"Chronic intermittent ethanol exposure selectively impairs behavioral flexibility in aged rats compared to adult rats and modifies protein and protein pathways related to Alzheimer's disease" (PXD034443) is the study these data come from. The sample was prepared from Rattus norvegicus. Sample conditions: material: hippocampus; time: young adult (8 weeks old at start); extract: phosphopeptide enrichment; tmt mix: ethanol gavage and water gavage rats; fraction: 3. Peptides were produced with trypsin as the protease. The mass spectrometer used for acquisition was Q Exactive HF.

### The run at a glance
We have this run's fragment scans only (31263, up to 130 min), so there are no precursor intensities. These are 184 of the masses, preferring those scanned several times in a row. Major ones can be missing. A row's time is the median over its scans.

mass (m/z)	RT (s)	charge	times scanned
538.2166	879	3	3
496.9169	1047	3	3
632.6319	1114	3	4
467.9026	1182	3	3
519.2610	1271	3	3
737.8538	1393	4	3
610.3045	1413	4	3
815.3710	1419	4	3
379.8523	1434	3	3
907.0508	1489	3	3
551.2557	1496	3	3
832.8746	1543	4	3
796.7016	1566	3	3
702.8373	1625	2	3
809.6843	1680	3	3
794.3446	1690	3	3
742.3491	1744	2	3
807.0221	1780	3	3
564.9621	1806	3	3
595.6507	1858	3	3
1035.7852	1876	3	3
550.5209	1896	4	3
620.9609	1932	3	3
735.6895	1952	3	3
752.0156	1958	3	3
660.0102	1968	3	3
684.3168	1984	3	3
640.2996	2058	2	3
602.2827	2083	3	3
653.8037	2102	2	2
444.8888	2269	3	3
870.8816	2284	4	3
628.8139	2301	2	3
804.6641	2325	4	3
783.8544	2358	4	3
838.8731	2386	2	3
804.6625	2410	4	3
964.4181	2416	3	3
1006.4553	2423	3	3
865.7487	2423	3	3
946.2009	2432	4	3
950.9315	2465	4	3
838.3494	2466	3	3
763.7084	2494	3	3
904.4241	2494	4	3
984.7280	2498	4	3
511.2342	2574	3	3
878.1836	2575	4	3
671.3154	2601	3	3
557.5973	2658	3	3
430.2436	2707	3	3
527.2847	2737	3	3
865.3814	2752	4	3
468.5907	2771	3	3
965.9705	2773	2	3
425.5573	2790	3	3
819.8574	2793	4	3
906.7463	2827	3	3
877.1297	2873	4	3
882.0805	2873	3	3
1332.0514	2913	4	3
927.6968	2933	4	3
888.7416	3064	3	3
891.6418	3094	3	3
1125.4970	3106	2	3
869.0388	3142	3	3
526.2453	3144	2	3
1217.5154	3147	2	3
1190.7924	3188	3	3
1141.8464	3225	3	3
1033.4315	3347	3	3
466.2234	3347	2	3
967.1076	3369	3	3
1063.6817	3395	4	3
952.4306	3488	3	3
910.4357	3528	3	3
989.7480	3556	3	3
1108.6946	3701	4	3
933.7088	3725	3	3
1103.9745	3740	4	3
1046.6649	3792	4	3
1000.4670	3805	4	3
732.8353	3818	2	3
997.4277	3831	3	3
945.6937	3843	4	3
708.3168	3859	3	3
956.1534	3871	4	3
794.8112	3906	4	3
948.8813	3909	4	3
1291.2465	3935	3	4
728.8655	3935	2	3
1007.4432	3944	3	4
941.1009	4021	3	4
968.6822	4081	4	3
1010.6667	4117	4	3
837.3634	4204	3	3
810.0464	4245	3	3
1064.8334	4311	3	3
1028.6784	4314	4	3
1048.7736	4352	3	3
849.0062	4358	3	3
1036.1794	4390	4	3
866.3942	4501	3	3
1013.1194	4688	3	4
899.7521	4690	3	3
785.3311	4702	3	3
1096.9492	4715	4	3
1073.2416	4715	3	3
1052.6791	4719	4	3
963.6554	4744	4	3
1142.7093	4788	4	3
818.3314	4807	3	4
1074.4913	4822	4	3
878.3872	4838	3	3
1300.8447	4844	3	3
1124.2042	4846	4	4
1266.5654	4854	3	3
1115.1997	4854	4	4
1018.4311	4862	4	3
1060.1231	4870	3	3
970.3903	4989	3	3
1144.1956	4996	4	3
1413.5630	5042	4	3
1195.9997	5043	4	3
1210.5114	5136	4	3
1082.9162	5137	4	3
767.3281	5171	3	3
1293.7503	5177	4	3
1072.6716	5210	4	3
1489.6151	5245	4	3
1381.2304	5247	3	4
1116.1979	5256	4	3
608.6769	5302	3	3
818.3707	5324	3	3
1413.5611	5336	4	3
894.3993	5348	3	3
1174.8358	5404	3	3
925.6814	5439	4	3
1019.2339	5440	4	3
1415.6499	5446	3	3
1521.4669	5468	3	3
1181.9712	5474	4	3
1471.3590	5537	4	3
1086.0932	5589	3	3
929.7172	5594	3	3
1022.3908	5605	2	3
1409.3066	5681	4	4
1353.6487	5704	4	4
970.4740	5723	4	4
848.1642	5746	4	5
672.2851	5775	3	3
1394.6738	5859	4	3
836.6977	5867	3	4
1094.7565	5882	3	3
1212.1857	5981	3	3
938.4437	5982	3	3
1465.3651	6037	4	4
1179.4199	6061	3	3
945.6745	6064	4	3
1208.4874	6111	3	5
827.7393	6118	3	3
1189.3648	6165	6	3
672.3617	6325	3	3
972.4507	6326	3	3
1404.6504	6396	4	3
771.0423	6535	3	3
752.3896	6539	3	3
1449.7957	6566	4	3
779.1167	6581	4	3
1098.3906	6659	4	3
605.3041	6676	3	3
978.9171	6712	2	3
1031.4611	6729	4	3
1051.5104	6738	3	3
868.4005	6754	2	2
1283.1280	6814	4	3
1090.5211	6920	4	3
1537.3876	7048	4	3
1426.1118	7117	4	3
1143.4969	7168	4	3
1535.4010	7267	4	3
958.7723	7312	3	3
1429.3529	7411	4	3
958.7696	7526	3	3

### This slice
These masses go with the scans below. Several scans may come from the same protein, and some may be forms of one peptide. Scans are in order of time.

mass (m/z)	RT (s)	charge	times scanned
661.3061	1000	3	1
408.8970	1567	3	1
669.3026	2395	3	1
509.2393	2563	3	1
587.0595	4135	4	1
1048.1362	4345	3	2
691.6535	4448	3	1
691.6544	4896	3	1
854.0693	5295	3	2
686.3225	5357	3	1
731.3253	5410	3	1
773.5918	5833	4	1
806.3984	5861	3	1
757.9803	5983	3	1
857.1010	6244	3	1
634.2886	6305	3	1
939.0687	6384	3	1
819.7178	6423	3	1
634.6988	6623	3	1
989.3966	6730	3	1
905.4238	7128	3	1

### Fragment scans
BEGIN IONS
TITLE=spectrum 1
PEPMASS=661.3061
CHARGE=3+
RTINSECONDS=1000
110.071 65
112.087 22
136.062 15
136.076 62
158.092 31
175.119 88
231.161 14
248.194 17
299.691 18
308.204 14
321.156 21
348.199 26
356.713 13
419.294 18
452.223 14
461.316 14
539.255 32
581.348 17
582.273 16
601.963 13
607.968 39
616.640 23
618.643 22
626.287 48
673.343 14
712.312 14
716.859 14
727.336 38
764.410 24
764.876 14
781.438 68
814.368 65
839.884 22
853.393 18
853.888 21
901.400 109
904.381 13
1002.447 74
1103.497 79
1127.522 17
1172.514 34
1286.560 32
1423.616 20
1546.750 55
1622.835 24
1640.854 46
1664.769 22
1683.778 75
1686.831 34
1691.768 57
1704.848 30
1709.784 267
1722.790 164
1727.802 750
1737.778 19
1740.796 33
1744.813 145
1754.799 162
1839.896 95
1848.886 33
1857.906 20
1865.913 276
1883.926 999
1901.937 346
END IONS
Annotation: 110.071 = imm. H, 112.087 = imm. R-NH3, 136.076 = imm. Y, 158.092 = y1-NH3+, 175.119 = y1+, 231.161 = b1++, 299.691 = b2++, 321.156 = y2-NH3+, 348.199 = b3-NH3++, 356.713 = b3++, 452.223 = y4+, 461.316 = b1+, 539.255 = y5+, 581.348 = b2-NH3+, 626.287 = y6+, 673.343 = b10-H3PO4++, 712.312 = y14-H3PO4++, 716.859 = b11-H3PO4++, 727.336 = y7+, 781.438 = b4-H3PO4+, 814.368 = y8+, 901.400 = y9+, 1002.447 = y10+, 1103.497 = y11+, 1172.514 = y12-H3PO4+, 1286.560 = y13-H3PO4+, 1423.616 = y14-H3PO4+, 1546.750 = b13-H3PO4+
Suggested sequence: (tmtpro)-RHNS(ph)TTSSTSSGGYR
ID confidence: near certain, 98%
Other contenders: none close
From: Abl interactor 1 (Abi1, Q9QZM5)

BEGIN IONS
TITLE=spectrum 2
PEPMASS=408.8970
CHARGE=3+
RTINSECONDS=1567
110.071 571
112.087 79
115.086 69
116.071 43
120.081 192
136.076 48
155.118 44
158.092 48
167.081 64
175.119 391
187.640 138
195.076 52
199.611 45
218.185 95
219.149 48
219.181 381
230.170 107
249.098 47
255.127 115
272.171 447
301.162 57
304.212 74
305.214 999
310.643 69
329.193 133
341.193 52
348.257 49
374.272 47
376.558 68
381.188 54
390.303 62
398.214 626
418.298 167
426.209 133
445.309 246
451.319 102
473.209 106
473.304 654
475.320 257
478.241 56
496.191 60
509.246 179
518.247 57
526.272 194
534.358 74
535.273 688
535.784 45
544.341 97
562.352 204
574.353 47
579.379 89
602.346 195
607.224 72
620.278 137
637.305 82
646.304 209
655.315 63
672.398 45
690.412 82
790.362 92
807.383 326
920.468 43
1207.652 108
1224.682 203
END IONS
Annotation: 110.071 = imm. H, 112.087 = imm. R-NH3, 158.092 = y1-NH3+, 167.081 = internal-S(-h2o)P, 175.119 = y1+, 199.611 = y4++, 305.214 = intact tag, 329.193 = y3+, 381.188 = y4-NH3+, 390.303 = a1+, 398.214 = y4+, 418.298 = b1+, 475.320 = b2+, 518.247 = y5-NH3+, 534.358 = a3+, 535.273 = y5+, 544.341 = b3-H2O+, 562.352 = b3+, 646.304 = y6-NH3+, 672.398 = b4-H2O+, 690.412 = b4+, 790.362 = y8-NH3+, 807.383 = y8+, 1224.682 = precursor+
Suggested sequence: (tmtpro)-LGSQHS(-h2o)PGR
ID confidence: very likely, 90%
Other contenders: none close
From: Abl interactor 1 (Abi1, Q9QZM5)

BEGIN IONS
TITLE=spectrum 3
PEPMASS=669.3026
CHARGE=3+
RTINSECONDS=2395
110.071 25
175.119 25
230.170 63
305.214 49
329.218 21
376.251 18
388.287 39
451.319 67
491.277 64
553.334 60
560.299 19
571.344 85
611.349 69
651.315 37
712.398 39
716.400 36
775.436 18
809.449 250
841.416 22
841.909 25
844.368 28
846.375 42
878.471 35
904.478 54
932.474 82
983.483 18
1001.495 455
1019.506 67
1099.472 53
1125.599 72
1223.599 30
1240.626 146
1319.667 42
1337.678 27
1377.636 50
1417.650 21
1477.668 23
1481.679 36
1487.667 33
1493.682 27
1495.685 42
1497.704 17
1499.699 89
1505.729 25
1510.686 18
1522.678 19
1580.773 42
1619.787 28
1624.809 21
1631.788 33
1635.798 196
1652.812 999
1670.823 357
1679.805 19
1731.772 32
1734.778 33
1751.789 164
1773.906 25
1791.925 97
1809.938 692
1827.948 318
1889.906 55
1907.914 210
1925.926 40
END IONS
Annotation: 305.214 = intact tag, 376.251 = b1+, 451.319 = y1+, 491.277 = b2+, 560.299 = b3-H3PO4+, 611.349 = y2+, 712.398 = y3+, 716.400 = b4-H3PO4+, 809.449 = y4+, 878.471 = y5-H3PO4+, 932.474 = b6-H3PO4+, 1099.472 = b7-H3PO4+, 1417.650 = y9-H3PO4+
Suggested sequence: (tmtpro)-ADS(ph)RSES(ph)PTC(cam)K(tmtpro)
ID confidence: likely, 75%
Other contenders: (tmtpro)-ADSRS(ph)ES(ph)PTC(cam)K(tmtpro), long shot, 10%
Too few site-determining ions to place the modification firmly.
From: FXYD domain-containing ion transport regulator 7 (Fxyd7, P59649)

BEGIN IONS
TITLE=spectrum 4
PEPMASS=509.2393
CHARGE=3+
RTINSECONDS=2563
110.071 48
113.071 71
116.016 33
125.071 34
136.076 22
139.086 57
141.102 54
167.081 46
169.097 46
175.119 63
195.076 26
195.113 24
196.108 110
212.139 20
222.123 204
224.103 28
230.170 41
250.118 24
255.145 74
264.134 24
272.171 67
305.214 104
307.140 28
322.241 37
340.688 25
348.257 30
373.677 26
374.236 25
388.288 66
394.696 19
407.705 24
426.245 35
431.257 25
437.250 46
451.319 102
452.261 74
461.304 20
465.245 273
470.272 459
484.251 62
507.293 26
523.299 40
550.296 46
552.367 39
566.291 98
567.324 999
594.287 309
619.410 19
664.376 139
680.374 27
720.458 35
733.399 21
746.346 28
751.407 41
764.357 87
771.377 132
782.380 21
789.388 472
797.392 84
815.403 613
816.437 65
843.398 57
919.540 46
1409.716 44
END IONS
Annotation: 175.119 = y1+, 195.113 = internal-PP, 255.145 = y2-NH3+, 272.171 = y2+, 305.214 = intact tag, 437.250 = a1+, 452.261 = y4-H2O+, 465.245 = b1+, 470.272 = y4+, 550.296 = y5-NH3+, 566.291 = a2+, 567.324 = y5+, 594.287 = b2+, 664.376 = y6+, 733.399 = y7-H2O+, 751.407 = y7+, 764.357 = b4-H3PO4+
Suggested sequence: (tmtpro)-C(cam)ET(ph)SPPPTPR
ID confidence: likely, 65%
Other contenders: (tmtpro)-C(cam)ETS(ph)PPPTPR, long shot, 30%
Too few site-determining ions to place the modification firmly.
From: PTPRF interacting protein alpha 2 (Ppfia2, A0A8I6AM56)

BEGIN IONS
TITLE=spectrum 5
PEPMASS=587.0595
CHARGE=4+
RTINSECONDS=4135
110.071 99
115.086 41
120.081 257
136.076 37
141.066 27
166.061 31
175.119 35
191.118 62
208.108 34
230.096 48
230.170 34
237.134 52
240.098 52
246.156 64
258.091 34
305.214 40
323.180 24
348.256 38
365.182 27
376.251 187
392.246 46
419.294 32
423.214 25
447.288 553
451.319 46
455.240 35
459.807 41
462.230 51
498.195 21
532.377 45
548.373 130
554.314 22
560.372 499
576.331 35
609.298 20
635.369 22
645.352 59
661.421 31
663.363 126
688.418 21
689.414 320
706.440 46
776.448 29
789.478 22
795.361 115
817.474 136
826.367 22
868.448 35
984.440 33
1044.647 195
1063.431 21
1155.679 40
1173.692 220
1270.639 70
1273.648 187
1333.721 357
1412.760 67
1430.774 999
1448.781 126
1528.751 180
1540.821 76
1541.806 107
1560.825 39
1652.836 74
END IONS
Annotation: 230.096 = internal-PC(cam)-CO, 258.091 = internal-PC(cam), 305.214 = intact tag, 348.256 = a1+, 376.251 = b1+, 419.294 = a2+, 447.288 = b2+, 451.319 = y1+, 459.807 = y5++, 532.377 = a3+, 548.373 = y2+, 560.372 = b3+, 661.421 = a4+, 689.414 = b4+, 789.478 = a5+, 817.474 = b5+, 1044.647 = y7-H3PO4+, 1173.692 = y8-H3PO4+, 1333.721 = y9-H3PO4+, 1430.774 = y10-H3PO4+, 1528.751 = y10+
Suggested sequence: (tmtpro)-AALEQPC(cam)EGS(ph)LTRPK(tmtpro)
ID confidence: very likely, 95%
Other contenders: none close
From: Complexin-2 (Cplx2, P84087)

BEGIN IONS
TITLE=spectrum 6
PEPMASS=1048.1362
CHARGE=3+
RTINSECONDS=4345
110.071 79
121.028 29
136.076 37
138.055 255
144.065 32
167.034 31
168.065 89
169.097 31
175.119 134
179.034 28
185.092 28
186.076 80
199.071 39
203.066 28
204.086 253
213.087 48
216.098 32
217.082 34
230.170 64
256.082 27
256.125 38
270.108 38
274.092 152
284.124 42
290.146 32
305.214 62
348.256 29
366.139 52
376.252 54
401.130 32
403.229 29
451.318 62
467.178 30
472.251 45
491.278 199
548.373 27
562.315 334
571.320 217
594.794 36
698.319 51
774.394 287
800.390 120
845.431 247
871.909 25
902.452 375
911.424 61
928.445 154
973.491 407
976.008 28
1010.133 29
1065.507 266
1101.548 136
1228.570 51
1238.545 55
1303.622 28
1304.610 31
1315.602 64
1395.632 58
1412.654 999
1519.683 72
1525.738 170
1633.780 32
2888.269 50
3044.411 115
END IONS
Annotation: 110.071 = imm. H, 136.076 = imm. Y, 169.097 = internal-AP, 175.119 = y1+, 185.092 = internal-PS, 199.071 = internal-SE-H2O, 203.066 = internal-SD, 213.087 = internal-PD, 216.098 = internal-QS, 217.082 = internal-SE, 284.124 = internal-DAP, 290.146 = y2+, 305.214 = intact tag, 348.256 = a1+, 376.252 = b1+, 403.229 = y3+, 472.251 = y4-H3PO4+, 491.278 = b2+, 562.315 = b3+, 571.320 = y5-H3PO4+, 774.394 = b5+, 800.390 = y7-H3PO4+, 845.431 = b6+, 902.452 = b7+, 928.445 = y8-H3PO4+, 973.491 = b8+, 1065.507 = y9-H3PO4+, 1101.548 = b9+, 1228.570 = y10-H3PO4+, 1315.602 = y11-H3PO4+, 1412.654 = y12-H3PO4+, 1519.683 = b13+, 1525.738 = y13-H3PO4+
Suggested sequence: (tmtpro)-ADAPDAGAQSDSELPSYHQNDVS(ph)LDR
ID confidence: near certain, 99%
Other contenders: none close
From: Golgi brefeldin A resistant guanine nucleotide exchange factor 1 (Gbf1, F1M8X9)

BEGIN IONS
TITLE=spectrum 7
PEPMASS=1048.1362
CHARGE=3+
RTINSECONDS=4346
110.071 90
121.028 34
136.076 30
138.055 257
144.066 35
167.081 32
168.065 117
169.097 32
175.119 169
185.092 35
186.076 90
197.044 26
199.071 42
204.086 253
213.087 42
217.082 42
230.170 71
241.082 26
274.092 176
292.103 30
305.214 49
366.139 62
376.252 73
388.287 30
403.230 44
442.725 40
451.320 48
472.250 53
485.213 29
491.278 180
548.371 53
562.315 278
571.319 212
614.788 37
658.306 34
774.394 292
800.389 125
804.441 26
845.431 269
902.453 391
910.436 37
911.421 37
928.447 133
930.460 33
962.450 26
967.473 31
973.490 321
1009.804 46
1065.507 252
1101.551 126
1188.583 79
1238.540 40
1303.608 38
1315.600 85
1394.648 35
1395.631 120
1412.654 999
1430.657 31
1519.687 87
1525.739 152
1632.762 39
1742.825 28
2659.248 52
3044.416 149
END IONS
Same precursor as scan 6 and at about the same time. Recurring here: scan 6's b5+, b6+, b7+, b8+, b9+, b13+, y1+ and y3+.
Annotation: 110.071 = imm. H, 136.076 = imm. Y, 167.081 = internal-PS-H2O, 169.097 = internal-AP, 175.119 = y1+, 185.092 = internal-PS, 199.071 = internal-SE-H2O, 213.087 = internal-PD, 217.082 = internal-SE, 305.214 = intact tag, 376.252 = b1+, 403.230 = y3+, 472.250 = y4-H3PO4+, 485.213 = internal-PSYH, 491.278 = b2+, 562.315 = b3+, 571.319 = y5-H3PO4+, 614.788 = y10-H3PO4++, 658.306 = y11-H3PO4++, 774.394 = b5+, 800.389 = y7-H3PO4+, 845.431 = b6+, 902.453 = b7+, 928.447 = y8-H3PO4+, 973.490 = b8+, 1065.507 = y9-H3PO4+, 1101.551 = b9+, 1188.583 = b10+, 1303.608 = b11+, 1315.600 = y11-H3PO4+, 1412.654 = y12-H3PO4+, 1519.687 = b13+, 1525.739 = y13-H3PO4+, 1632.762 = b14+
Suggested sequence: (tmtpro)-ADAPDAGAQSDSELPSYHQNDVS(ph)LDR
ID confidence: near certain, 99%
Other contenders: none close
From: Golgi brefeldin A resistant guanine nucleotide exchange factor 1 (Gbf1, F1M8X9)

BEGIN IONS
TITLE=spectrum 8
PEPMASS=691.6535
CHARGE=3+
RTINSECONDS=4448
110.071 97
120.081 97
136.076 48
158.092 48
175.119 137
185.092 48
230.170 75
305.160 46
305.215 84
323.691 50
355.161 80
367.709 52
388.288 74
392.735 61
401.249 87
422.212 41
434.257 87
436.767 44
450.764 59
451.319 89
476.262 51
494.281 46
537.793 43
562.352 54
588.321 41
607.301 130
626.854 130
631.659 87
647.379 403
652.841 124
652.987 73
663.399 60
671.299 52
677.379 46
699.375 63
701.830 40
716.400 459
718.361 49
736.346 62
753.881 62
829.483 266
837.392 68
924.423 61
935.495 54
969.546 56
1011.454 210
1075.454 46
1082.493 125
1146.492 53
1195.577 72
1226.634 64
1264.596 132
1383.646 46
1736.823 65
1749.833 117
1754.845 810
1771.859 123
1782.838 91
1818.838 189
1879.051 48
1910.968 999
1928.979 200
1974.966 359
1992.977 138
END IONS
Annotation: 120.081 = imm. F, 158.092 = y1-NH3+, 175.119 = y1+, 305.160 = y2-NH3+, 305.215 = intact tag, 450.764 = b6-H3PO4++, 476.262 = y4-CH4SO+, 494.281 = b7-H3PO4++, 537.793 = b8-H3PO4++, 588.321 = b9-H3PO4++, 607.301 = y5-CH4SO+, 647.379 = b3+, 652.841 = b10-H3PO4++, 671.299 = y5+, 701.830 = b10++, 716.400 = b4-H3PO4+, 718.361 = b11-H3PO4++, 736.346 = y6-CH4SO+, 753.881 = b12-H3PO4++, 829.483 = b5-H3PO4+, 837.392 = y7-CH4SO+, 924.423 = y8-CH4SO+, 1011.454 = y9-CH4SO+, 1075.454 = y9+, 1082.493 = y10-CH4SO+, 1146.492 = y10+, 1195.577 = y11-CH4SO+
Suggested sequence: (tmtpro)-RADS(ph)LASSTEMAM(ox)FR
ID confidence: very likely, 95%
Other contenders: none close
From: Leucine-rich repeat-containing protein 7 (Lrrc7, P70587)

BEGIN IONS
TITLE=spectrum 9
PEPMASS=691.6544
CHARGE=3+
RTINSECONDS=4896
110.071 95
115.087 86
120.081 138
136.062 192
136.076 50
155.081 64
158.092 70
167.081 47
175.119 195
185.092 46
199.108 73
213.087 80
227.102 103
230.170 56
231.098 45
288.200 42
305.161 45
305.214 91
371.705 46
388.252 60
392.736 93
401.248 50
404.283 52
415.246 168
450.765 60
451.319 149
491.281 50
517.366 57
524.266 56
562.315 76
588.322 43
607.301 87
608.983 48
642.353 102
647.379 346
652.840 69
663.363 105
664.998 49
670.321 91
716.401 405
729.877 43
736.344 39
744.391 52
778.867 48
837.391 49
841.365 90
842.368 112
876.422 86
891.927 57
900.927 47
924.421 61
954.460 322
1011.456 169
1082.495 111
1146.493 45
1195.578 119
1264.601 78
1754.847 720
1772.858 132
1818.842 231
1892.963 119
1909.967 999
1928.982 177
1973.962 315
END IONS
The same precursor as scan 8, but 7 min later. A modification may sit on another residue here, which would move the fragments between the two sites. Recurring here: that scan's b3+, y1+ and y10+.
Annotation: 120.081 = imm. F, 158.092 = y1-NH3+, 175.119 = y1+, 305.161 = y2-NH3+, 305.214 = intact tag, 415.246 = b5-H3PO4++, 450.765 = b6-H3PO4++, 524.266 = y4+, 588.322 = b9-H3PO4++, 607.301 = y5-CH4SO+, 647.379 = b3+, 652.840 = b10-H3PO4++, 670.321 = precursor-CH4SO+++, 716.401 = b4-H3PO4+, 736.344 = y6-CH4SO+, 837.391 = y7-CH4SO+, 900.927 = b14-H3PO4++, 924.421 = y8-CH4SO+, 1011.456 = y9-CH4SO+, 1082.495 = y10-CH4SO+, 1146.493 = y10+, 1195.578 = y11-CH4SO+
Suggested sequence: (tmtpro)-RADS(ph)LASSTEM(ox)AMFR
ID confidence: very likely, 95%
Other contenders: none close
From: Leucine-rich repeat-containing protein 7 (Lrrc7, P70587)

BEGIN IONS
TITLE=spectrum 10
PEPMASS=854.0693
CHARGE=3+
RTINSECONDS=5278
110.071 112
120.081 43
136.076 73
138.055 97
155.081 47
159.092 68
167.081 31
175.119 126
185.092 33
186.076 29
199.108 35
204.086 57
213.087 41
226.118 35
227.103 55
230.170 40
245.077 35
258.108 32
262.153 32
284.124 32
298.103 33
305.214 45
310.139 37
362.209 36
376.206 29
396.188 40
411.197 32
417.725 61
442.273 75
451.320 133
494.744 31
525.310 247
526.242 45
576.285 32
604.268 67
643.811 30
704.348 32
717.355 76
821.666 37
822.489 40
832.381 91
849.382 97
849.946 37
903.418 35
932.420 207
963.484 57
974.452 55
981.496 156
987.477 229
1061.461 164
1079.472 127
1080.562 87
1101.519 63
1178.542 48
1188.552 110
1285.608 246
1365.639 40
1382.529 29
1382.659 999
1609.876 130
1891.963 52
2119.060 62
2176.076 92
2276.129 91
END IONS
Annotation: 110.071 = imm. H, 159.092 = imm. W, 167.081 = internal-PS-H2O, 175.119 = y1+, 185.092 = internal-PS, 199.108 = internal-PE-CO, 227.103 = internal-PE, 305.214 = intact tag, 376.206 = b4-H3PO4++, 396.188 = internal-PPSN, 442.273 = b1+, 525.310 = b2-H3PO4+, 526.242 = internal-NPWQ, 576.285 = y4+, 704.348 = y5+, 849.382 = b4+, 932.420 = b5-H2O+, 981.496 = b6-H3PO4+, 987.477 = y7+, 1061.461 = b6-H2O+, 1079.472 = b6+, 1080.562 = b7-H3PO4+, 1101.519 = y8+, 1178.542 = b7+, 1188.552 = y9+, 1285.608 = y10+, 1365.639 = y11-NH3+, 1382.659 = y11+
Suggested sequence: (tmtpro)-HT(ph)PETEVPPSNPWQNWTR
ID confidence: near certain, 99%
Other contenders: none close
From: Leucine-rich repeat-containing protein 7 (Lrrc7, P70587)

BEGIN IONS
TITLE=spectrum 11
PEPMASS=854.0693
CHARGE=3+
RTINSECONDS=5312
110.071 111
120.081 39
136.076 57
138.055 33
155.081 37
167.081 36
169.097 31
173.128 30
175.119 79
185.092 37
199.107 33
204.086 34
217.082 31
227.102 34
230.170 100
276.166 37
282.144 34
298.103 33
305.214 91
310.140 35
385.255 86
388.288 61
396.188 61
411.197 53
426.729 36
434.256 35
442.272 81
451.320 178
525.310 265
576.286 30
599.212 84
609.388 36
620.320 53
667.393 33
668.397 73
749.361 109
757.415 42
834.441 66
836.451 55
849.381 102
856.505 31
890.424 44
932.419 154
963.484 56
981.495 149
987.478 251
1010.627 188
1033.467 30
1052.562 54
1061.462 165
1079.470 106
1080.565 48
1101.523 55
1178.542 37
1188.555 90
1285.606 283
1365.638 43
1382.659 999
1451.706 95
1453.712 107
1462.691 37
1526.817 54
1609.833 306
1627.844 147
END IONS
The same precursor as scan 10. The peaks in common include that scan's b7+, y1+, y4+, y7+, y8+, y9+, y10+ and y11+.
Annotation: 110.071 = imm. H, 167.081 = internal-PS-H2O, 175.119 = y1+, 185.092 = internal-PS, 199.107 = internal-PE-CO, 227.102 = internal-PE, 276.166 = y2+, 282.144 = internal-PPS, 305.214 = intact tag, 396.188 = internal-PPSN, 426.729 = b5-H3PO4++, 442.272 = b1+, 525.310 = b2-H3PO4+, 576.286 = y4+, 849.381 = b4+, 890.424 = y6+, 932.419 = b5-H2O+, 981.495 = b6-H3PO4+, 987.478 = y7+, 1061.462 = b6-H2O+, 1079.470 = b6+, 1080.565 = b7-H3PO4+, 1101.523 = y8+, 1178.542 = b7+, 1188.555 = y9+, 1285.606 = y10+, 1365.638 = y11-NH3+, 1382.659 = y11+
Suggested sequence: (tmtpro)-HT(ph)PETEVPPSNPWQNWTR
ID confidence: near certain, 99%
Other contenders: none close
From: Leucine-rich repeat-containing protein 7 (Lrrc7, P70587)

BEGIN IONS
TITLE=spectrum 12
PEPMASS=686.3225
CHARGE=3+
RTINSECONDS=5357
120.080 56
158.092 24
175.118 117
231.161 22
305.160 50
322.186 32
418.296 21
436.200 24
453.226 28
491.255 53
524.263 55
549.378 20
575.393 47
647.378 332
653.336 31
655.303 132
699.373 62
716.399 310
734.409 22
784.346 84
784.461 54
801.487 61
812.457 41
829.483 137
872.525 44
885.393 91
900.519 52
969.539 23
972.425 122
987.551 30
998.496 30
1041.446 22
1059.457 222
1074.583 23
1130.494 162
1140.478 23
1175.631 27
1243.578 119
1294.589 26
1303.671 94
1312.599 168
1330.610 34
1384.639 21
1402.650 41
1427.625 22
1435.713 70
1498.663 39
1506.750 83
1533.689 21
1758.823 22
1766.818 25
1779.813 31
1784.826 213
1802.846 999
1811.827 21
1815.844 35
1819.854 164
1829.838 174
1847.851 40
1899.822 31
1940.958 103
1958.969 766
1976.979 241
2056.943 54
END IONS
Relative to scan 8, this peptide measures about 15.99 Da lighter. The peaks in common include that scan's b3+ and y1+. Shifted by that mass: that scan's y5+ to 655.303, y9+ to 1059.457, y10+ to 1130.494.
Annotation: 120.080 = imm. F, 158.092 = y1-NH3+, 175.118 = y1+, 231.161 = b1++, 305.160 = y2-NH3+, 322.186 = y2+, 436.200 = y3-NH3+, 453.226 = y3+, 524.263 = y4+, 647.378 = b3+, 655.303 = y5+, 716.399 = b4-H3PO4+, 784.346 = y6+, 829.483 = b5-H3PO4+, 885.393 = y7+, 900.519 = b6-H3PO4+, 972.425 = y8+, 987.551 = b7-H3PO4+, 998.496 = b6+, 1041.446 = y9-H2O+, 1059.457 = y9+, 1074.583 = b8-H3PO4+, 1130.494 = y10+, 1175.631 = b9-H3PO4+, 1243.578 = y11+, 1312.599 = y12-H3PO4+, 1384.639 = b10-H2O+, 1402.650 = b10+, 1427.625 = y13-H3PO4+, 1435.713 = b11-H3PO4+, 1498.663 = y14-H3PO4+, 1506.750 = b12-H3PO4+, 1533.689 = b11+, 2056.943 = precursor+
Suggested sequence: (tmtpro)-RADS(ph)LASSTEMAMFR
ID confidence: near certain, 99%
Other contenders: none close
From: Leucine-rich repeat-containing protein 7 (Lrrc7, P70587)

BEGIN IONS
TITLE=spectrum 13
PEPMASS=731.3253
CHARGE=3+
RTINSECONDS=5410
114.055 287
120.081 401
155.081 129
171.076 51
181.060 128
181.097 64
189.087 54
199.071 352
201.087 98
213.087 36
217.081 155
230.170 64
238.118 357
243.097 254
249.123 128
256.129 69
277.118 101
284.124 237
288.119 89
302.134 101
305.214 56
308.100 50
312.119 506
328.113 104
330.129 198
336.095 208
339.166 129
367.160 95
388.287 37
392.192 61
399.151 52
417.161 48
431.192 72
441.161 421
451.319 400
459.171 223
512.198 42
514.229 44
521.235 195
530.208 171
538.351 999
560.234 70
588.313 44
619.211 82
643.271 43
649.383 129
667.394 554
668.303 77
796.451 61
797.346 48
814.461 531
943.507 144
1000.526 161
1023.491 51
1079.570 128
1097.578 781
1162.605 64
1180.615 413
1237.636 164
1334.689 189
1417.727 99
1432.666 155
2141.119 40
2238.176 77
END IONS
Annotation: 114.055 = b1+, 120.081 = imm. F, 155.081 = internal-PG, 189.087 = internal-ES-CO, 199.071 = internal-ES-H2O, 201.087 = internal-EA, 217.081 = internal-ES, 238.118 = internal-TPG-H2O, 243.097 = b2+, 249.123 = internal-EF-CO, 256.129 = internal-TPG, 277.118 = internal-EF, 284.124 = internal-PGE, 288.119 = internal-SEA, 302.134 = a3+, 305.214 = intact tag, 312.119 = b3-H2O+, 330.129 = b3+, 336.095 = internal-PGT(ph), 417.161 = internal-ESEA, 431.192 = internal-PGEF, 441.161 = b4-H2O+, 451.319 = y1+, 459.171 = b4+, 512.198 = b5-H2O+, 530.208 = b5+, 538.351 = y2+, 560.234 = internal-PGEFE, 619.211 = internal-PGT(ph)PGE, 649.383 = y3-H2O+, 667.394 = y3+, 796.451 = y4-H2O+, 814.461 = y4+, 943.507 = y5+, 1000.526 = y6+, 1079.570 = y7-H2O+, 1097.578 = y7+, 1180.615 = y8-H3PO4+, 1237.636 = y9-H3PO4+, 1334.689 = y10-H3PO4+, 1432.666 = y10+
Suggested sequence: (ac)-AESEAETPGT(ph)PGEFESK(tmtpro)
ID confidence: very likely, 90%
Other contenders: (ac)-AESEAET(ph)PGTPGEFESK(tmtpro), long shot, 10%
Too few site-determining ions to place the modification firmly.
From: Sulfotransferase 4A1 (Sult4a1, P63047)

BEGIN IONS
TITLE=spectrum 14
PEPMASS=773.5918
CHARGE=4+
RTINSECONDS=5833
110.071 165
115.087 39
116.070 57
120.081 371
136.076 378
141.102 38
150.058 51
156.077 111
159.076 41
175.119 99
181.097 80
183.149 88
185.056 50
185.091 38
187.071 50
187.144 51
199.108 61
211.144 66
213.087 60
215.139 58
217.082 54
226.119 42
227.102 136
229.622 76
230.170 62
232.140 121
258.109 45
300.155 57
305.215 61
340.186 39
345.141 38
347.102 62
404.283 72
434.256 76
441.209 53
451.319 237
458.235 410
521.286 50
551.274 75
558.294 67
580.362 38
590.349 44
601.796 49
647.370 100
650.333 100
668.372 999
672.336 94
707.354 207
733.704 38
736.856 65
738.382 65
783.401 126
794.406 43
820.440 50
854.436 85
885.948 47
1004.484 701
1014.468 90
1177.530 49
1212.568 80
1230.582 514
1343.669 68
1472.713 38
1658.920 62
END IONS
Annotation: 136.076 = imm. Y, 159.076 = internal-EG-CO, 175.119 = y1+, 181.097 = y3++, 183.149 = internal-PL-CO, 185.091 = internal-DP-CO, 187.071 = internal-EG, 199.108 = internal-PE-CO, 211.144 = internal-PL, 213.087 = internal-DP, 217.082 = internal-SE, 227.102 = internal-PE, 229.622 = y4++, 232.140 = y2+, 258.109 = internal-EQ, 300.155 = internal-EGI, 305.215 = intact tag, 340.186 = internal-PEL, 345.141 = internal-QTD, 347.102 = internal-C(cam)AD, 434.256 = b1+, 441.209 = y4-NH3+, 458.235 = y4+, 521.286 = b2+, 650.333 = b3+, 668.372 = y6+, 707.354 = b4+, 783.401 = y7+, 820.440 = b5+, 854.436 = y8+, 1004.484 = b7-H3PO4+, 1014.468 = y9+, 1177.530 = y10+, 1230.582 = b9-H3PO4+, 1343.669 = b10-H3PO4+, 1472.713 = b11-H3PO4+
Suggested sequence: (tmtpro)-ESEGIS(ph)DPELEQTDYC(cam)ADPLPEGR
ID confidence: near certain, 99%
Other contenders: none close
From: Poly(A)-specific ribonuclease PARN (Parn, A0A8J8Y7Y5)

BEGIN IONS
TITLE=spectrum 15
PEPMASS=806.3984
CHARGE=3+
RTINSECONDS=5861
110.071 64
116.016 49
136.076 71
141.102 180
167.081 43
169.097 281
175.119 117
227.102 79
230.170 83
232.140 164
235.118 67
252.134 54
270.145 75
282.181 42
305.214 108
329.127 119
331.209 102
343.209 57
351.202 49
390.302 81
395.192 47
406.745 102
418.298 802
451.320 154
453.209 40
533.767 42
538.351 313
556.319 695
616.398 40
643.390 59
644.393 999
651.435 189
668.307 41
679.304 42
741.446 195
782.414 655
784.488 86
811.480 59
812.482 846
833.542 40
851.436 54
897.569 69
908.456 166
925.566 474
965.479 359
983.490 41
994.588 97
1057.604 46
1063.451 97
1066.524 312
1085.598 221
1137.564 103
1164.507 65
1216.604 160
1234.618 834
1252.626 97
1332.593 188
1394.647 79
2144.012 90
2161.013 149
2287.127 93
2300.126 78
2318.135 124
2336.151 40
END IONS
Annotation: 141.102 = internal-PA-CO, 169.097 = internal-PA, 175.119 = y1+, 227.102 = internal-PE, 232.140 = y2+, 252.134 = internal-PAT-H2O, 270.145 = internal-PAT, 282.181 = internal-PAL, 305.214 = intact tag, 329.127 = internal-C(cam)PA, 331.209 = y3+, 390.302 = a1+, 395.192 = internal-PEPA, 418.298 = b1+, 533.767 = y12-H3PO4++, 556.319 = y6+, 616.398 = a3+, 644.393 = b3+, 668.307 = internal-PEPALC(cam), 741.446 = b4+, 782.414 = y8+, 784.488 = a5+, 812.482 = b5+, 851.436 = y9-H3PO4+, 897.569 = a6+, 908.456 = y10-H3PO4+, 925.566 = b6+, 965.479 = y11-H3PO4+, 1057.604 = a7+, 1063.451 = y11+, 1066.524 = y12-H3PO4+, 1085.598 = b7+, 1137.564 = y13-H3PO4+, 1164.507 = y12+, 1234.618 = y14-H3PO4+, 1332.593 = y14+, 1394.647 = y15-H3PO4+
Suggested sequence: (tmtpro)-LPEPALC(cam)PATGGS(ph)PEPGAVGR
ID confidence: near certain, 99%
Other contenders: none close
From: Voltage-dependent R-type calcium channel subunit alpha (Cacna1e, A0ABK0L5J5)

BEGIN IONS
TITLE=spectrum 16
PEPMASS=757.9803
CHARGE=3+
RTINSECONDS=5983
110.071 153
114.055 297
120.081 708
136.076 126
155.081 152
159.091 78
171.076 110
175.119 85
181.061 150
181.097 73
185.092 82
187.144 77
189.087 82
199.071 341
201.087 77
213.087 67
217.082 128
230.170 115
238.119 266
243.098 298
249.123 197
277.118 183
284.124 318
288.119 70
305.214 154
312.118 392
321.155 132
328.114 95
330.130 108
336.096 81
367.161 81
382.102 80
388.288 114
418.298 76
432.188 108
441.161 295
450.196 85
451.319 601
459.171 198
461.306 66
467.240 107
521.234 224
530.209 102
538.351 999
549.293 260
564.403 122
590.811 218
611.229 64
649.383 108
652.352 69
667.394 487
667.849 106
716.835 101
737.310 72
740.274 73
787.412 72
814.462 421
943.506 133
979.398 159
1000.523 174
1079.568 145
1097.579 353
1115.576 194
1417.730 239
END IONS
Relative to scan 13, the neutral mass is about 79.97 Da heavier. Recurring here: scan 13's b5+, y1+, y2+, y3+, y4+, y5+, y6+ and y7+.
Annotation: 114.055 = b1+, 120.081 = imm. F, 155.081 = internal-PG, 189.087 = internal-ES-CO, 199.071 = internal-ES-H2O, 201.087 = internal-EA, 217.082 = internal-ES, 243.098 = b2+, 249.123 = internal-EF-CO, 277.118 = internal-EF, 284.124 = internal-PGE, 288.119 = internal-SEA, 305.214 = intact tag, 312.118 = b3-H2O+, 330.130 = b3+, 336.096 = internal-T(ph)PG, 382.102 = internal-AET(ph), 441.161 = b4-H2O+, 451.319 = y1+, 459.171 = b4+, 530.209 = b5+, 538.351 = y2+, 549.293 = y7++, 590.811 = y8-H3PO4++, 649.383 = y3-H2O+, 667.394 = y3+, 667.849 = y10-H3PO4++, 716.835 = y10++, 814.462 = y4+, 943.506 = y5+, 1000.523 = y6+, 1079.568 = y7-H2O+, 1097.579 = y7+
Suggested sequence: (ac)-AESEAET(ph)PGT(ph)PGEFESK(tmtpro)
ID confidence: near certain, 99%
Other contenders: none close
From: Sulfotransferase 4A1 (Sult4a1, P63047)

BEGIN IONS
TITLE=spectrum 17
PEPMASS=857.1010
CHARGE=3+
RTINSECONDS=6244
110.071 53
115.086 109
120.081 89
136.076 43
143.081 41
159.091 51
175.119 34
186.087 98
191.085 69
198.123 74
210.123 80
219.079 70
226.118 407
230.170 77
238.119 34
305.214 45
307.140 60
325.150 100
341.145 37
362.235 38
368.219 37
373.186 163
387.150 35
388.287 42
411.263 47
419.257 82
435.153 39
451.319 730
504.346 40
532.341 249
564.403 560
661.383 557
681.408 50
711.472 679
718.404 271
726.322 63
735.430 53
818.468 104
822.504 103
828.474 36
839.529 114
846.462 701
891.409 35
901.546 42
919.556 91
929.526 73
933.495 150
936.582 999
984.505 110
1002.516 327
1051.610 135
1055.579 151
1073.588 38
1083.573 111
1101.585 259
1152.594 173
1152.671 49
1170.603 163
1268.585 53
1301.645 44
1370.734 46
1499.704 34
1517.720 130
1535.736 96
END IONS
Annotation: 120.081 = imm. F, 186.087 = internal-GQ, 191.085 = internal-SM-CO, 198.123 = internal-PQ-CO, 219.079 = internal-SM, 226.118 = internal-PQ, 305.214 = intact tag, 341.145 = internal-DPQ, 362.235 = b1+, 373.186 = internal-PQF, 419.257 = b2+, 435.153 = internal-SMTD, 451.319 = y1+, 504.346 = a3+, 532.341 = b3+, 564.403 = y2+, 661.383 = b4+, 711.472 = y3+, 718.404 = b5+, 818.468 = a6+, 822.504 = y4-NH3+, 839.529 = y4+, 846.462 = b6+, 919.556 = y5-NH3+, 933.495 = b7+, 936.582 = y5+, 1002.516 = b8-H3PO4+, 1051.610 = y6+, 1101.585 = b9-H3PO4+, 1268.585 = b10-H2O+, 1370.734 = y9+, 1535.736 = b13-H3PO4+
Suggested sequence: (tmtpro)-GGLEGQSS(ph)VSMTDPQFLK(tmtpro)
ID confidence: very likely, 95%
Other contenders: none close
From: Leucine-rich repeat-containing protein 7 (Lrrc7, P70587)

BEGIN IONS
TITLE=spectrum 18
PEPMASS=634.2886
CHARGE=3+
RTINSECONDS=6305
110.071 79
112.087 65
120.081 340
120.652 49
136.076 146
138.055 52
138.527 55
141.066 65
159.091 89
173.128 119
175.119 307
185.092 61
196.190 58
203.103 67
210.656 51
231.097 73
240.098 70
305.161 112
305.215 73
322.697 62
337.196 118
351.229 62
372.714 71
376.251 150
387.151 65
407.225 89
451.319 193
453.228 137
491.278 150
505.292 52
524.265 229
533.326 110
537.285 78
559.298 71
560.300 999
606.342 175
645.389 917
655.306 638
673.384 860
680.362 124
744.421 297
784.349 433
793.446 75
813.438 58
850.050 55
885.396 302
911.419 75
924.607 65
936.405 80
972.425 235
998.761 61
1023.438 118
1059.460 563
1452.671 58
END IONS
Relative to scan 12, the neutral mass is about 156.10 Da lighter. Recurring here: scan 12's y1+, y3+, y4+, y5+, y6+, y7+, y8+ and y9+. Moved by the same mass: scan 12's b3+ to 491.278 (b2+ here).
Annotation: 112.087 = imm. R-NH3, 120.081 = imm. F, 175.119 = y1+, 203.103 = internal-TE-CO, 231.097 = internal-TE, 305.161 = y2-NH3+, 305.215 = intact tag, 376.251 = b1+, 453.228 = y3+, 491.278 = b2+, 524.265 = y4+, 560.300 = b3-H3PO4+, 655.306 = y5+, 673.384 = b4-H3PO4+, 744.421 = b5-H3PO4+, 784.349 = y6+, 885.396 = y7+, 911.419 = b6-H2O+, 972.425 = y8+, 1059.460 = y9+
Suggested sequence: (tmtpro)-ADS(ph)LASSTEMAMFR
ID confidence: near certain, 99%
Other contenders: none close
From: Leucine-rich repeat-containing protein 7 (Lrrc7, P70587)

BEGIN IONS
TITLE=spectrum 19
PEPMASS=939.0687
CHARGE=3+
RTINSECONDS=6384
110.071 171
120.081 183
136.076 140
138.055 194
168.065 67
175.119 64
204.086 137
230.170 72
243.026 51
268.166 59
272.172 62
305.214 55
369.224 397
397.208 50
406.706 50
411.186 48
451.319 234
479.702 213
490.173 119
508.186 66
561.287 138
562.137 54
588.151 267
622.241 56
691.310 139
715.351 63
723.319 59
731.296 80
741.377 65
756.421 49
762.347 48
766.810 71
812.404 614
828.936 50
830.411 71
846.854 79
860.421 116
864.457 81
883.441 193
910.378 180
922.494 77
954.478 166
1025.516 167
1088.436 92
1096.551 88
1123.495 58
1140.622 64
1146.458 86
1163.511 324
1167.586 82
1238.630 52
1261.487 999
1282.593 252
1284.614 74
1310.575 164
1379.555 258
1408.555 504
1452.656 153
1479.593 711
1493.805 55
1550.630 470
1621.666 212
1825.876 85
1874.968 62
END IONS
Annotation: 110.071 = imm. H, 120.081 = imm. F, 136.076 = imm. Y, 175.119 = y1+, 272.172 = y2+, 305.214 = intact tag, 369.224 = y3+, 406.706 = y8-H3PO4++, 479.702 = b5++, 622.241 = b8-H2O++, 691.310 = b10-H3PO4++, 715.351 = y7-H3PO4+, 731.296 = b10-H2O++, 762.347 = b12-H3PO4++, 766.810 = b11-H2O++, 812.404 = y8-H3PO4+, 846.854 = b13++, 860.421 = b5-H3PO4+, 883.441 = y9-H3PO4+, 910.378 = y8+, 954.478 = y10-H3PO4+, 1025.516 = y11-H3PO4+, 1096.551 = y12-H3PO4+, 1123.495 = y11+, 1146.458 = b7+, 1163.511 = b8-H3PO4+, 1167.586 = y13-H3PO4+, 1238.630 = y14-H3PO4+, 1261.487 = b8+, 1310.575 = b9-H3PO4+, 1408.555 = b9+, 1452.656 = b11-H3PO4+, 1479.593 = b10+, 1550.630 = b11+, 1621.666 = b12+
Suggested sequence: (tmtpro)-SHS(ph)FDMGDFAAAAAAAPGGYS(ph)PPR
ID confidence: very likely, 85%
Other contenders: (tmtpro)-S(ph)HSFDMGDFAAAAAAAPGGYS(ph)PPR, long shot, 15%
Too few site-determining ions to place the modification firmly.
From: Leucine-rich repeat and fibronectin type-III domain-containing protein 2 (Lrfn2, Q460M5)

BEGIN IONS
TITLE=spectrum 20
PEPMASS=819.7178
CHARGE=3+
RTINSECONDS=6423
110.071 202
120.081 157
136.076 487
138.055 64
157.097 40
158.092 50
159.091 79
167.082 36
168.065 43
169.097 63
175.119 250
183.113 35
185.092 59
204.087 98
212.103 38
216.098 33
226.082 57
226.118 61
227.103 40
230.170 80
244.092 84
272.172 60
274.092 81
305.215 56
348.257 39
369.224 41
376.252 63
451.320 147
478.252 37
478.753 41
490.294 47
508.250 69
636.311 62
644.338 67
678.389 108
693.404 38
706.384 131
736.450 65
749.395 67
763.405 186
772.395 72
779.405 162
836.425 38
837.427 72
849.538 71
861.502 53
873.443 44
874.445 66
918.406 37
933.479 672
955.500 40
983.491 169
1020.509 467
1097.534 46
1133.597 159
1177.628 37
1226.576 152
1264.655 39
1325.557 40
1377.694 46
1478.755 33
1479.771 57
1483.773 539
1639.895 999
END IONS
Annotation: 120.081 = imm. F, 136.076 = imm. Y, 157.097 = internal-SP-CO, 158.092 = y1-NH3+, 167.082 = internal-SP-H2O, 175.119 = y1+, 185.092 = internal-SP, 216.098 = internal-NE-CO, 226.082 = internal-NE-H2O, 226.118 = y3++, 244.092 = internal-NE, 305.215 = intact tag, 490.294 = b2+, 508.250 = y4+, 636.311 = y5+, 706.384 = b4-H3PO4+, 749.395 = y6+, 763.405 = b5-H3PO4+, 836.425 = y7+, 918.406 = b6+, 933.479 = y8+, 983.491 = b7-H3PO4+, 1020.509 = y9+, 1097.534 = b8-H3PO4+, 1133.597 = y10+, 1226.576 = b9-H3PO4+
Suggested sequence: (tmtpro)-NAS(ph)FGGYNELSPSLQGFER
ID confidence: near certain, 98%
Other contenders: none close
From: Oxysterol-binding protein (Osbpl8, A0A8I6GDH8)

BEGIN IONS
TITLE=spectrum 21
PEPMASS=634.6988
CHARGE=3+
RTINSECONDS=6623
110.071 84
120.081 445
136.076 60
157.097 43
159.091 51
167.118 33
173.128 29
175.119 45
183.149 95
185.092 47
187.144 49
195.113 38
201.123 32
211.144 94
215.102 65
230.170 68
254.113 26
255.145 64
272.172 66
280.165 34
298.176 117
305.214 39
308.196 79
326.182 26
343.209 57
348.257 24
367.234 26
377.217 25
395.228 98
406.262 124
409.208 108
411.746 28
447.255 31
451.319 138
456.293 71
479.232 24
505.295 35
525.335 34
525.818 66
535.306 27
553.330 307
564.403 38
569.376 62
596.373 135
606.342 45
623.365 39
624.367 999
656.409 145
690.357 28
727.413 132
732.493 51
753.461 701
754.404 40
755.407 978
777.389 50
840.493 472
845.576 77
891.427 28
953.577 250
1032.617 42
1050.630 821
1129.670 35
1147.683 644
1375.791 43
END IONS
Annotation: 120.081 = imm. F, 157.097 = internal-SP-CO, 167.118 = internal-PP-CO, 173.128 = internal-LS-CO, 175.119 = y1+, 183.149 = internal-PL-CO, 185.092 = internal-SP, 195.113 = internal-PP, 201.123 = internal-LS, 211.144 = internal-PL, 255.145 = y2-NH3+, 272.172 = y2+, 280.165 = internal-PLS-H2O, 298.176 = internal-PLS, 305.214 = intact tag, 308.196 = internal-PPL, 326.182 = y3-NH3+, 343.209 = y3+, 395.228 = internal-PPLS, 406.262 = b1+, 411.746 = y8-H2O++, 456.293 = y4+, 525.335 = a2+, 525.818 = y10++, 553.330 = b2+, 569.376 = y5+, 596.373 = a3+, 624.367 = b3+, 656.409 = y6+, 727.413 = a4+, 753.461 = y7+, 755.407 = b4+, 840.493 = y8+, 953.577 = y9+, 1032.617 = y10-H2O+, 1050.630 = y10+, 1129.670 = y11-H2O+, 1147.683 = y11+
Suggested sequence: (tmtpro)-TFAMPPLSPSLIAPR
ID confidence: near certain, 99%
Other contenders: none close
From: Intercellular adhesion molecule 5 (Icam5, D4A435)

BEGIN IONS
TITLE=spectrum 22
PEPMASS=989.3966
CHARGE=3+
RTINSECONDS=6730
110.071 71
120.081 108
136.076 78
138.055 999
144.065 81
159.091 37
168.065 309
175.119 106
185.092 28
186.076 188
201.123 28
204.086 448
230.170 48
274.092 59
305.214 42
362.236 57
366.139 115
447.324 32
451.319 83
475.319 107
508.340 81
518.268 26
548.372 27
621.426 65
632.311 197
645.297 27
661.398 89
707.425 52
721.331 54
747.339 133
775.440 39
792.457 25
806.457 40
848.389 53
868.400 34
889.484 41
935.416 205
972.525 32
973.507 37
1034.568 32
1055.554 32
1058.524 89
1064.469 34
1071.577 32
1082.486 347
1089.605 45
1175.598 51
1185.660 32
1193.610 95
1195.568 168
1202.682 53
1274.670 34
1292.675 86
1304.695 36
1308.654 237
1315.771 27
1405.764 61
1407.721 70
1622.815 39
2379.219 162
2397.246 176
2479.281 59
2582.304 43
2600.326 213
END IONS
Annotation: 120.081 = imm. F, 159.091 = imm. W, 175.119 = y1+, 305.214 = intact tag, 362.236 = b1+, 721.331 = b4+, 747.339 = y5+, 868.400 = b5+, 1058.524 = y8+
Suggested sequence: (tmtpro)-GDEDFQS(ph)DSDS(ph)FNPTLWEEQR
ID confidence: long shot, 35%
Other contenders: (tmtpro)-GDEDFQS(ph)DS(ph)DSFNPTLWEEQR, long shot, 30%; (tmtpro)-GDEDFQSDS(ph)DS(ph)FNPTLWEEQR, long shot, 20%
Too few site-determining ions to place the modification firmly.
From: Leucine-rich repeat-containing protein 7 (Lrrc7, P70587)

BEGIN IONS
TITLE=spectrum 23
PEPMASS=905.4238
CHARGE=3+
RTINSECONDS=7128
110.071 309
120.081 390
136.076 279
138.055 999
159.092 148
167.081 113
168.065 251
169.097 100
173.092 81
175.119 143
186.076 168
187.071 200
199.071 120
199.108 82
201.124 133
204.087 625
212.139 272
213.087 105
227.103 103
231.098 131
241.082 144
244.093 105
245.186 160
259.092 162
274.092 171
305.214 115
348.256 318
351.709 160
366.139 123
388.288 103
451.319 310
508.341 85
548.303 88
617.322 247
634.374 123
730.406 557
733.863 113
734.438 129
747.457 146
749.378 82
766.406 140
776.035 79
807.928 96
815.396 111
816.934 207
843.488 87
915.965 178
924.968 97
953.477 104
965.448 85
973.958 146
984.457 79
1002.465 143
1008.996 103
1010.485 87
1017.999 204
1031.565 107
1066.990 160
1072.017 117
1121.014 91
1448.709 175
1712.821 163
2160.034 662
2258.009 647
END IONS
Annotation: 110.071 = imm. H, 136.076 = imm. Y, 244.093 = internal-GEG, 245.186 = y2+, 305.214 = intact tag, 548.303 = b2+, 617.322 = b3-H3PO4+, 730.406 = b4-H3PO4+, 733.863 = b10++, 766.406 = b11-H3PO4++, 815.396 = b11++, 816.934 = b12-H3PO4++, 843.488 = b5-H3PO4+, 924.968 = b14-H3PO4++, 953.477 = b15-H3PO4++, 965.448 = b14-NH3++, 973.958 = b14++, 1002.465 = b15++, 1010.485 = b6-H2O+, 1017.999 = b16-H3PO4++, 1066.990 = b16++, 1448.709 = b10-H2O+, 1712.821 = b12-H2O+
Suggested sequence: (tmtpro)-QDS(ph)ILSSLTHYTSEGEGS(ph)LLL
ID confidence: near certain, 98%
Other contenders: none close
From: CX3C chemokine receptor 1 (Cx3cr1, P35411)

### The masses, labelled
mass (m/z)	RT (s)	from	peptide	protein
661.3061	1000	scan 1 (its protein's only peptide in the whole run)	(tmtpro)-RHNS(ph)TTSSTSSGGYR	Abi1 (rests on one peptide)
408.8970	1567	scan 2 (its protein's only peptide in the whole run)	(tmtpro)-LGSQHS(-h2o)PGR	Abi1 (rests on one peptide)
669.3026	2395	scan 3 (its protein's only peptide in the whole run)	(tmtpro)-ADS(ph)RSES(ph)PTC(cam)K(tmtpro) (site uncertain)	Fxyd7 (rests on one peptide)
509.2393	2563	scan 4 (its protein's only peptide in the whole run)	(tmtpro)-C(cam)ET(ph)SPPPTPR (site uncertain)	Ppfia2 (rests on one peptide)
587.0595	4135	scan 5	(tmtpro)-AALEQPC(cam)EGS(ph)LTRPK(tmtpro)	Cplx2
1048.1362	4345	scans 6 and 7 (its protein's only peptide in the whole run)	(tmtpro)-ADAPDAGAQSDSELPSYHQNDVS(ph)LDR	Gbf1 (rests on one peptide)
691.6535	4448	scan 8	(tmtpro)-RADS(ph)LASSTEMAM(ox)FR	Lrrc7
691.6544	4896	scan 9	(tmtpro)-RADS(ph)LASSTEM(ox)AMFR	Lrrc7
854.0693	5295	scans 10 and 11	(tmtpro)-HT(ph)PETEVPPSNPWQNWTR	Lrrc7
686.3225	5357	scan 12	(tmtpro)-RADS(ph)LASSTEMAMFR	Lrrc7
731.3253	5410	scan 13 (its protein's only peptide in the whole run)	(ac)-AESEAETPGT(ph)PGEFESK(tmtpro) (site uncertain)	Sult4a1 (rests on one peptide)
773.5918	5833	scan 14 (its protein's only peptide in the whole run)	(tmtpro)-ESEGIS(ph)DPELEQTDYC(cam)ADPLPEGR	Parn (rests on one peptide)
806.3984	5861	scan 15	(tmtpro)-LPEPALC(cam)PATGGS(ph)PEPGAVGR	Cacna1e
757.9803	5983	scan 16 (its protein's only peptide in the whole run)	(ac)-AESEAET(ph)PGT(ph)PGEFESK(tmtpro)	Sult4a1 (rests on one peptide)
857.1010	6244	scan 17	(tmtpro)-GGLEGQSS(ph)VSMTDPQFLK(tmtpro)	Lrrc7
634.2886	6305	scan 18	(tmtpro)-ADS(ph)LASSTEMAMFR	Lrrc7
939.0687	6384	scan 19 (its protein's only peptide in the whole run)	(tmtpro)-SHS(ph)FDMGDFAAAAAAAPGGYS(ph)PPR (site uncertain)	Lrfn2 (rests on one peptide)
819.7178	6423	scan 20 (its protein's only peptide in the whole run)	(tmtpro)-NAS(ph)FGGYNELSPSLQGFER	Osbpl8 (rests on one peptide)
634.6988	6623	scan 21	(tmtpro)-TFAMPPLSPSLIAPR	Icam5
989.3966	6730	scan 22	(tmtpro)-GDEDFQS(ph)DSDS(ph)FNPTLWEEQR (site uncertain)	Lrrc7
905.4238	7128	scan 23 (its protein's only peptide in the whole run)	(tmtpro)-QDS(ph)ILSSLTHYTSEGEGS(ph)LLL	Cx3cr1 (rests on one peptide)

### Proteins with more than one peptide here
- Scans 1 and 2: 2 peptides of Abl interactor 1 (Abi1, Q9QZM5). These scans cover residues 215-223 and 288-302 of its 476 residues.
- Scans 8, 9, 10, 11, 12, 17, 18 and 22: 5 peptides of Leucine-rich repeat-containing protein 7 (Lrrc7, P70587). These scans cover residues 433-453, 830-847, 1115-1129 and 1150-1167 of its 1490 residues.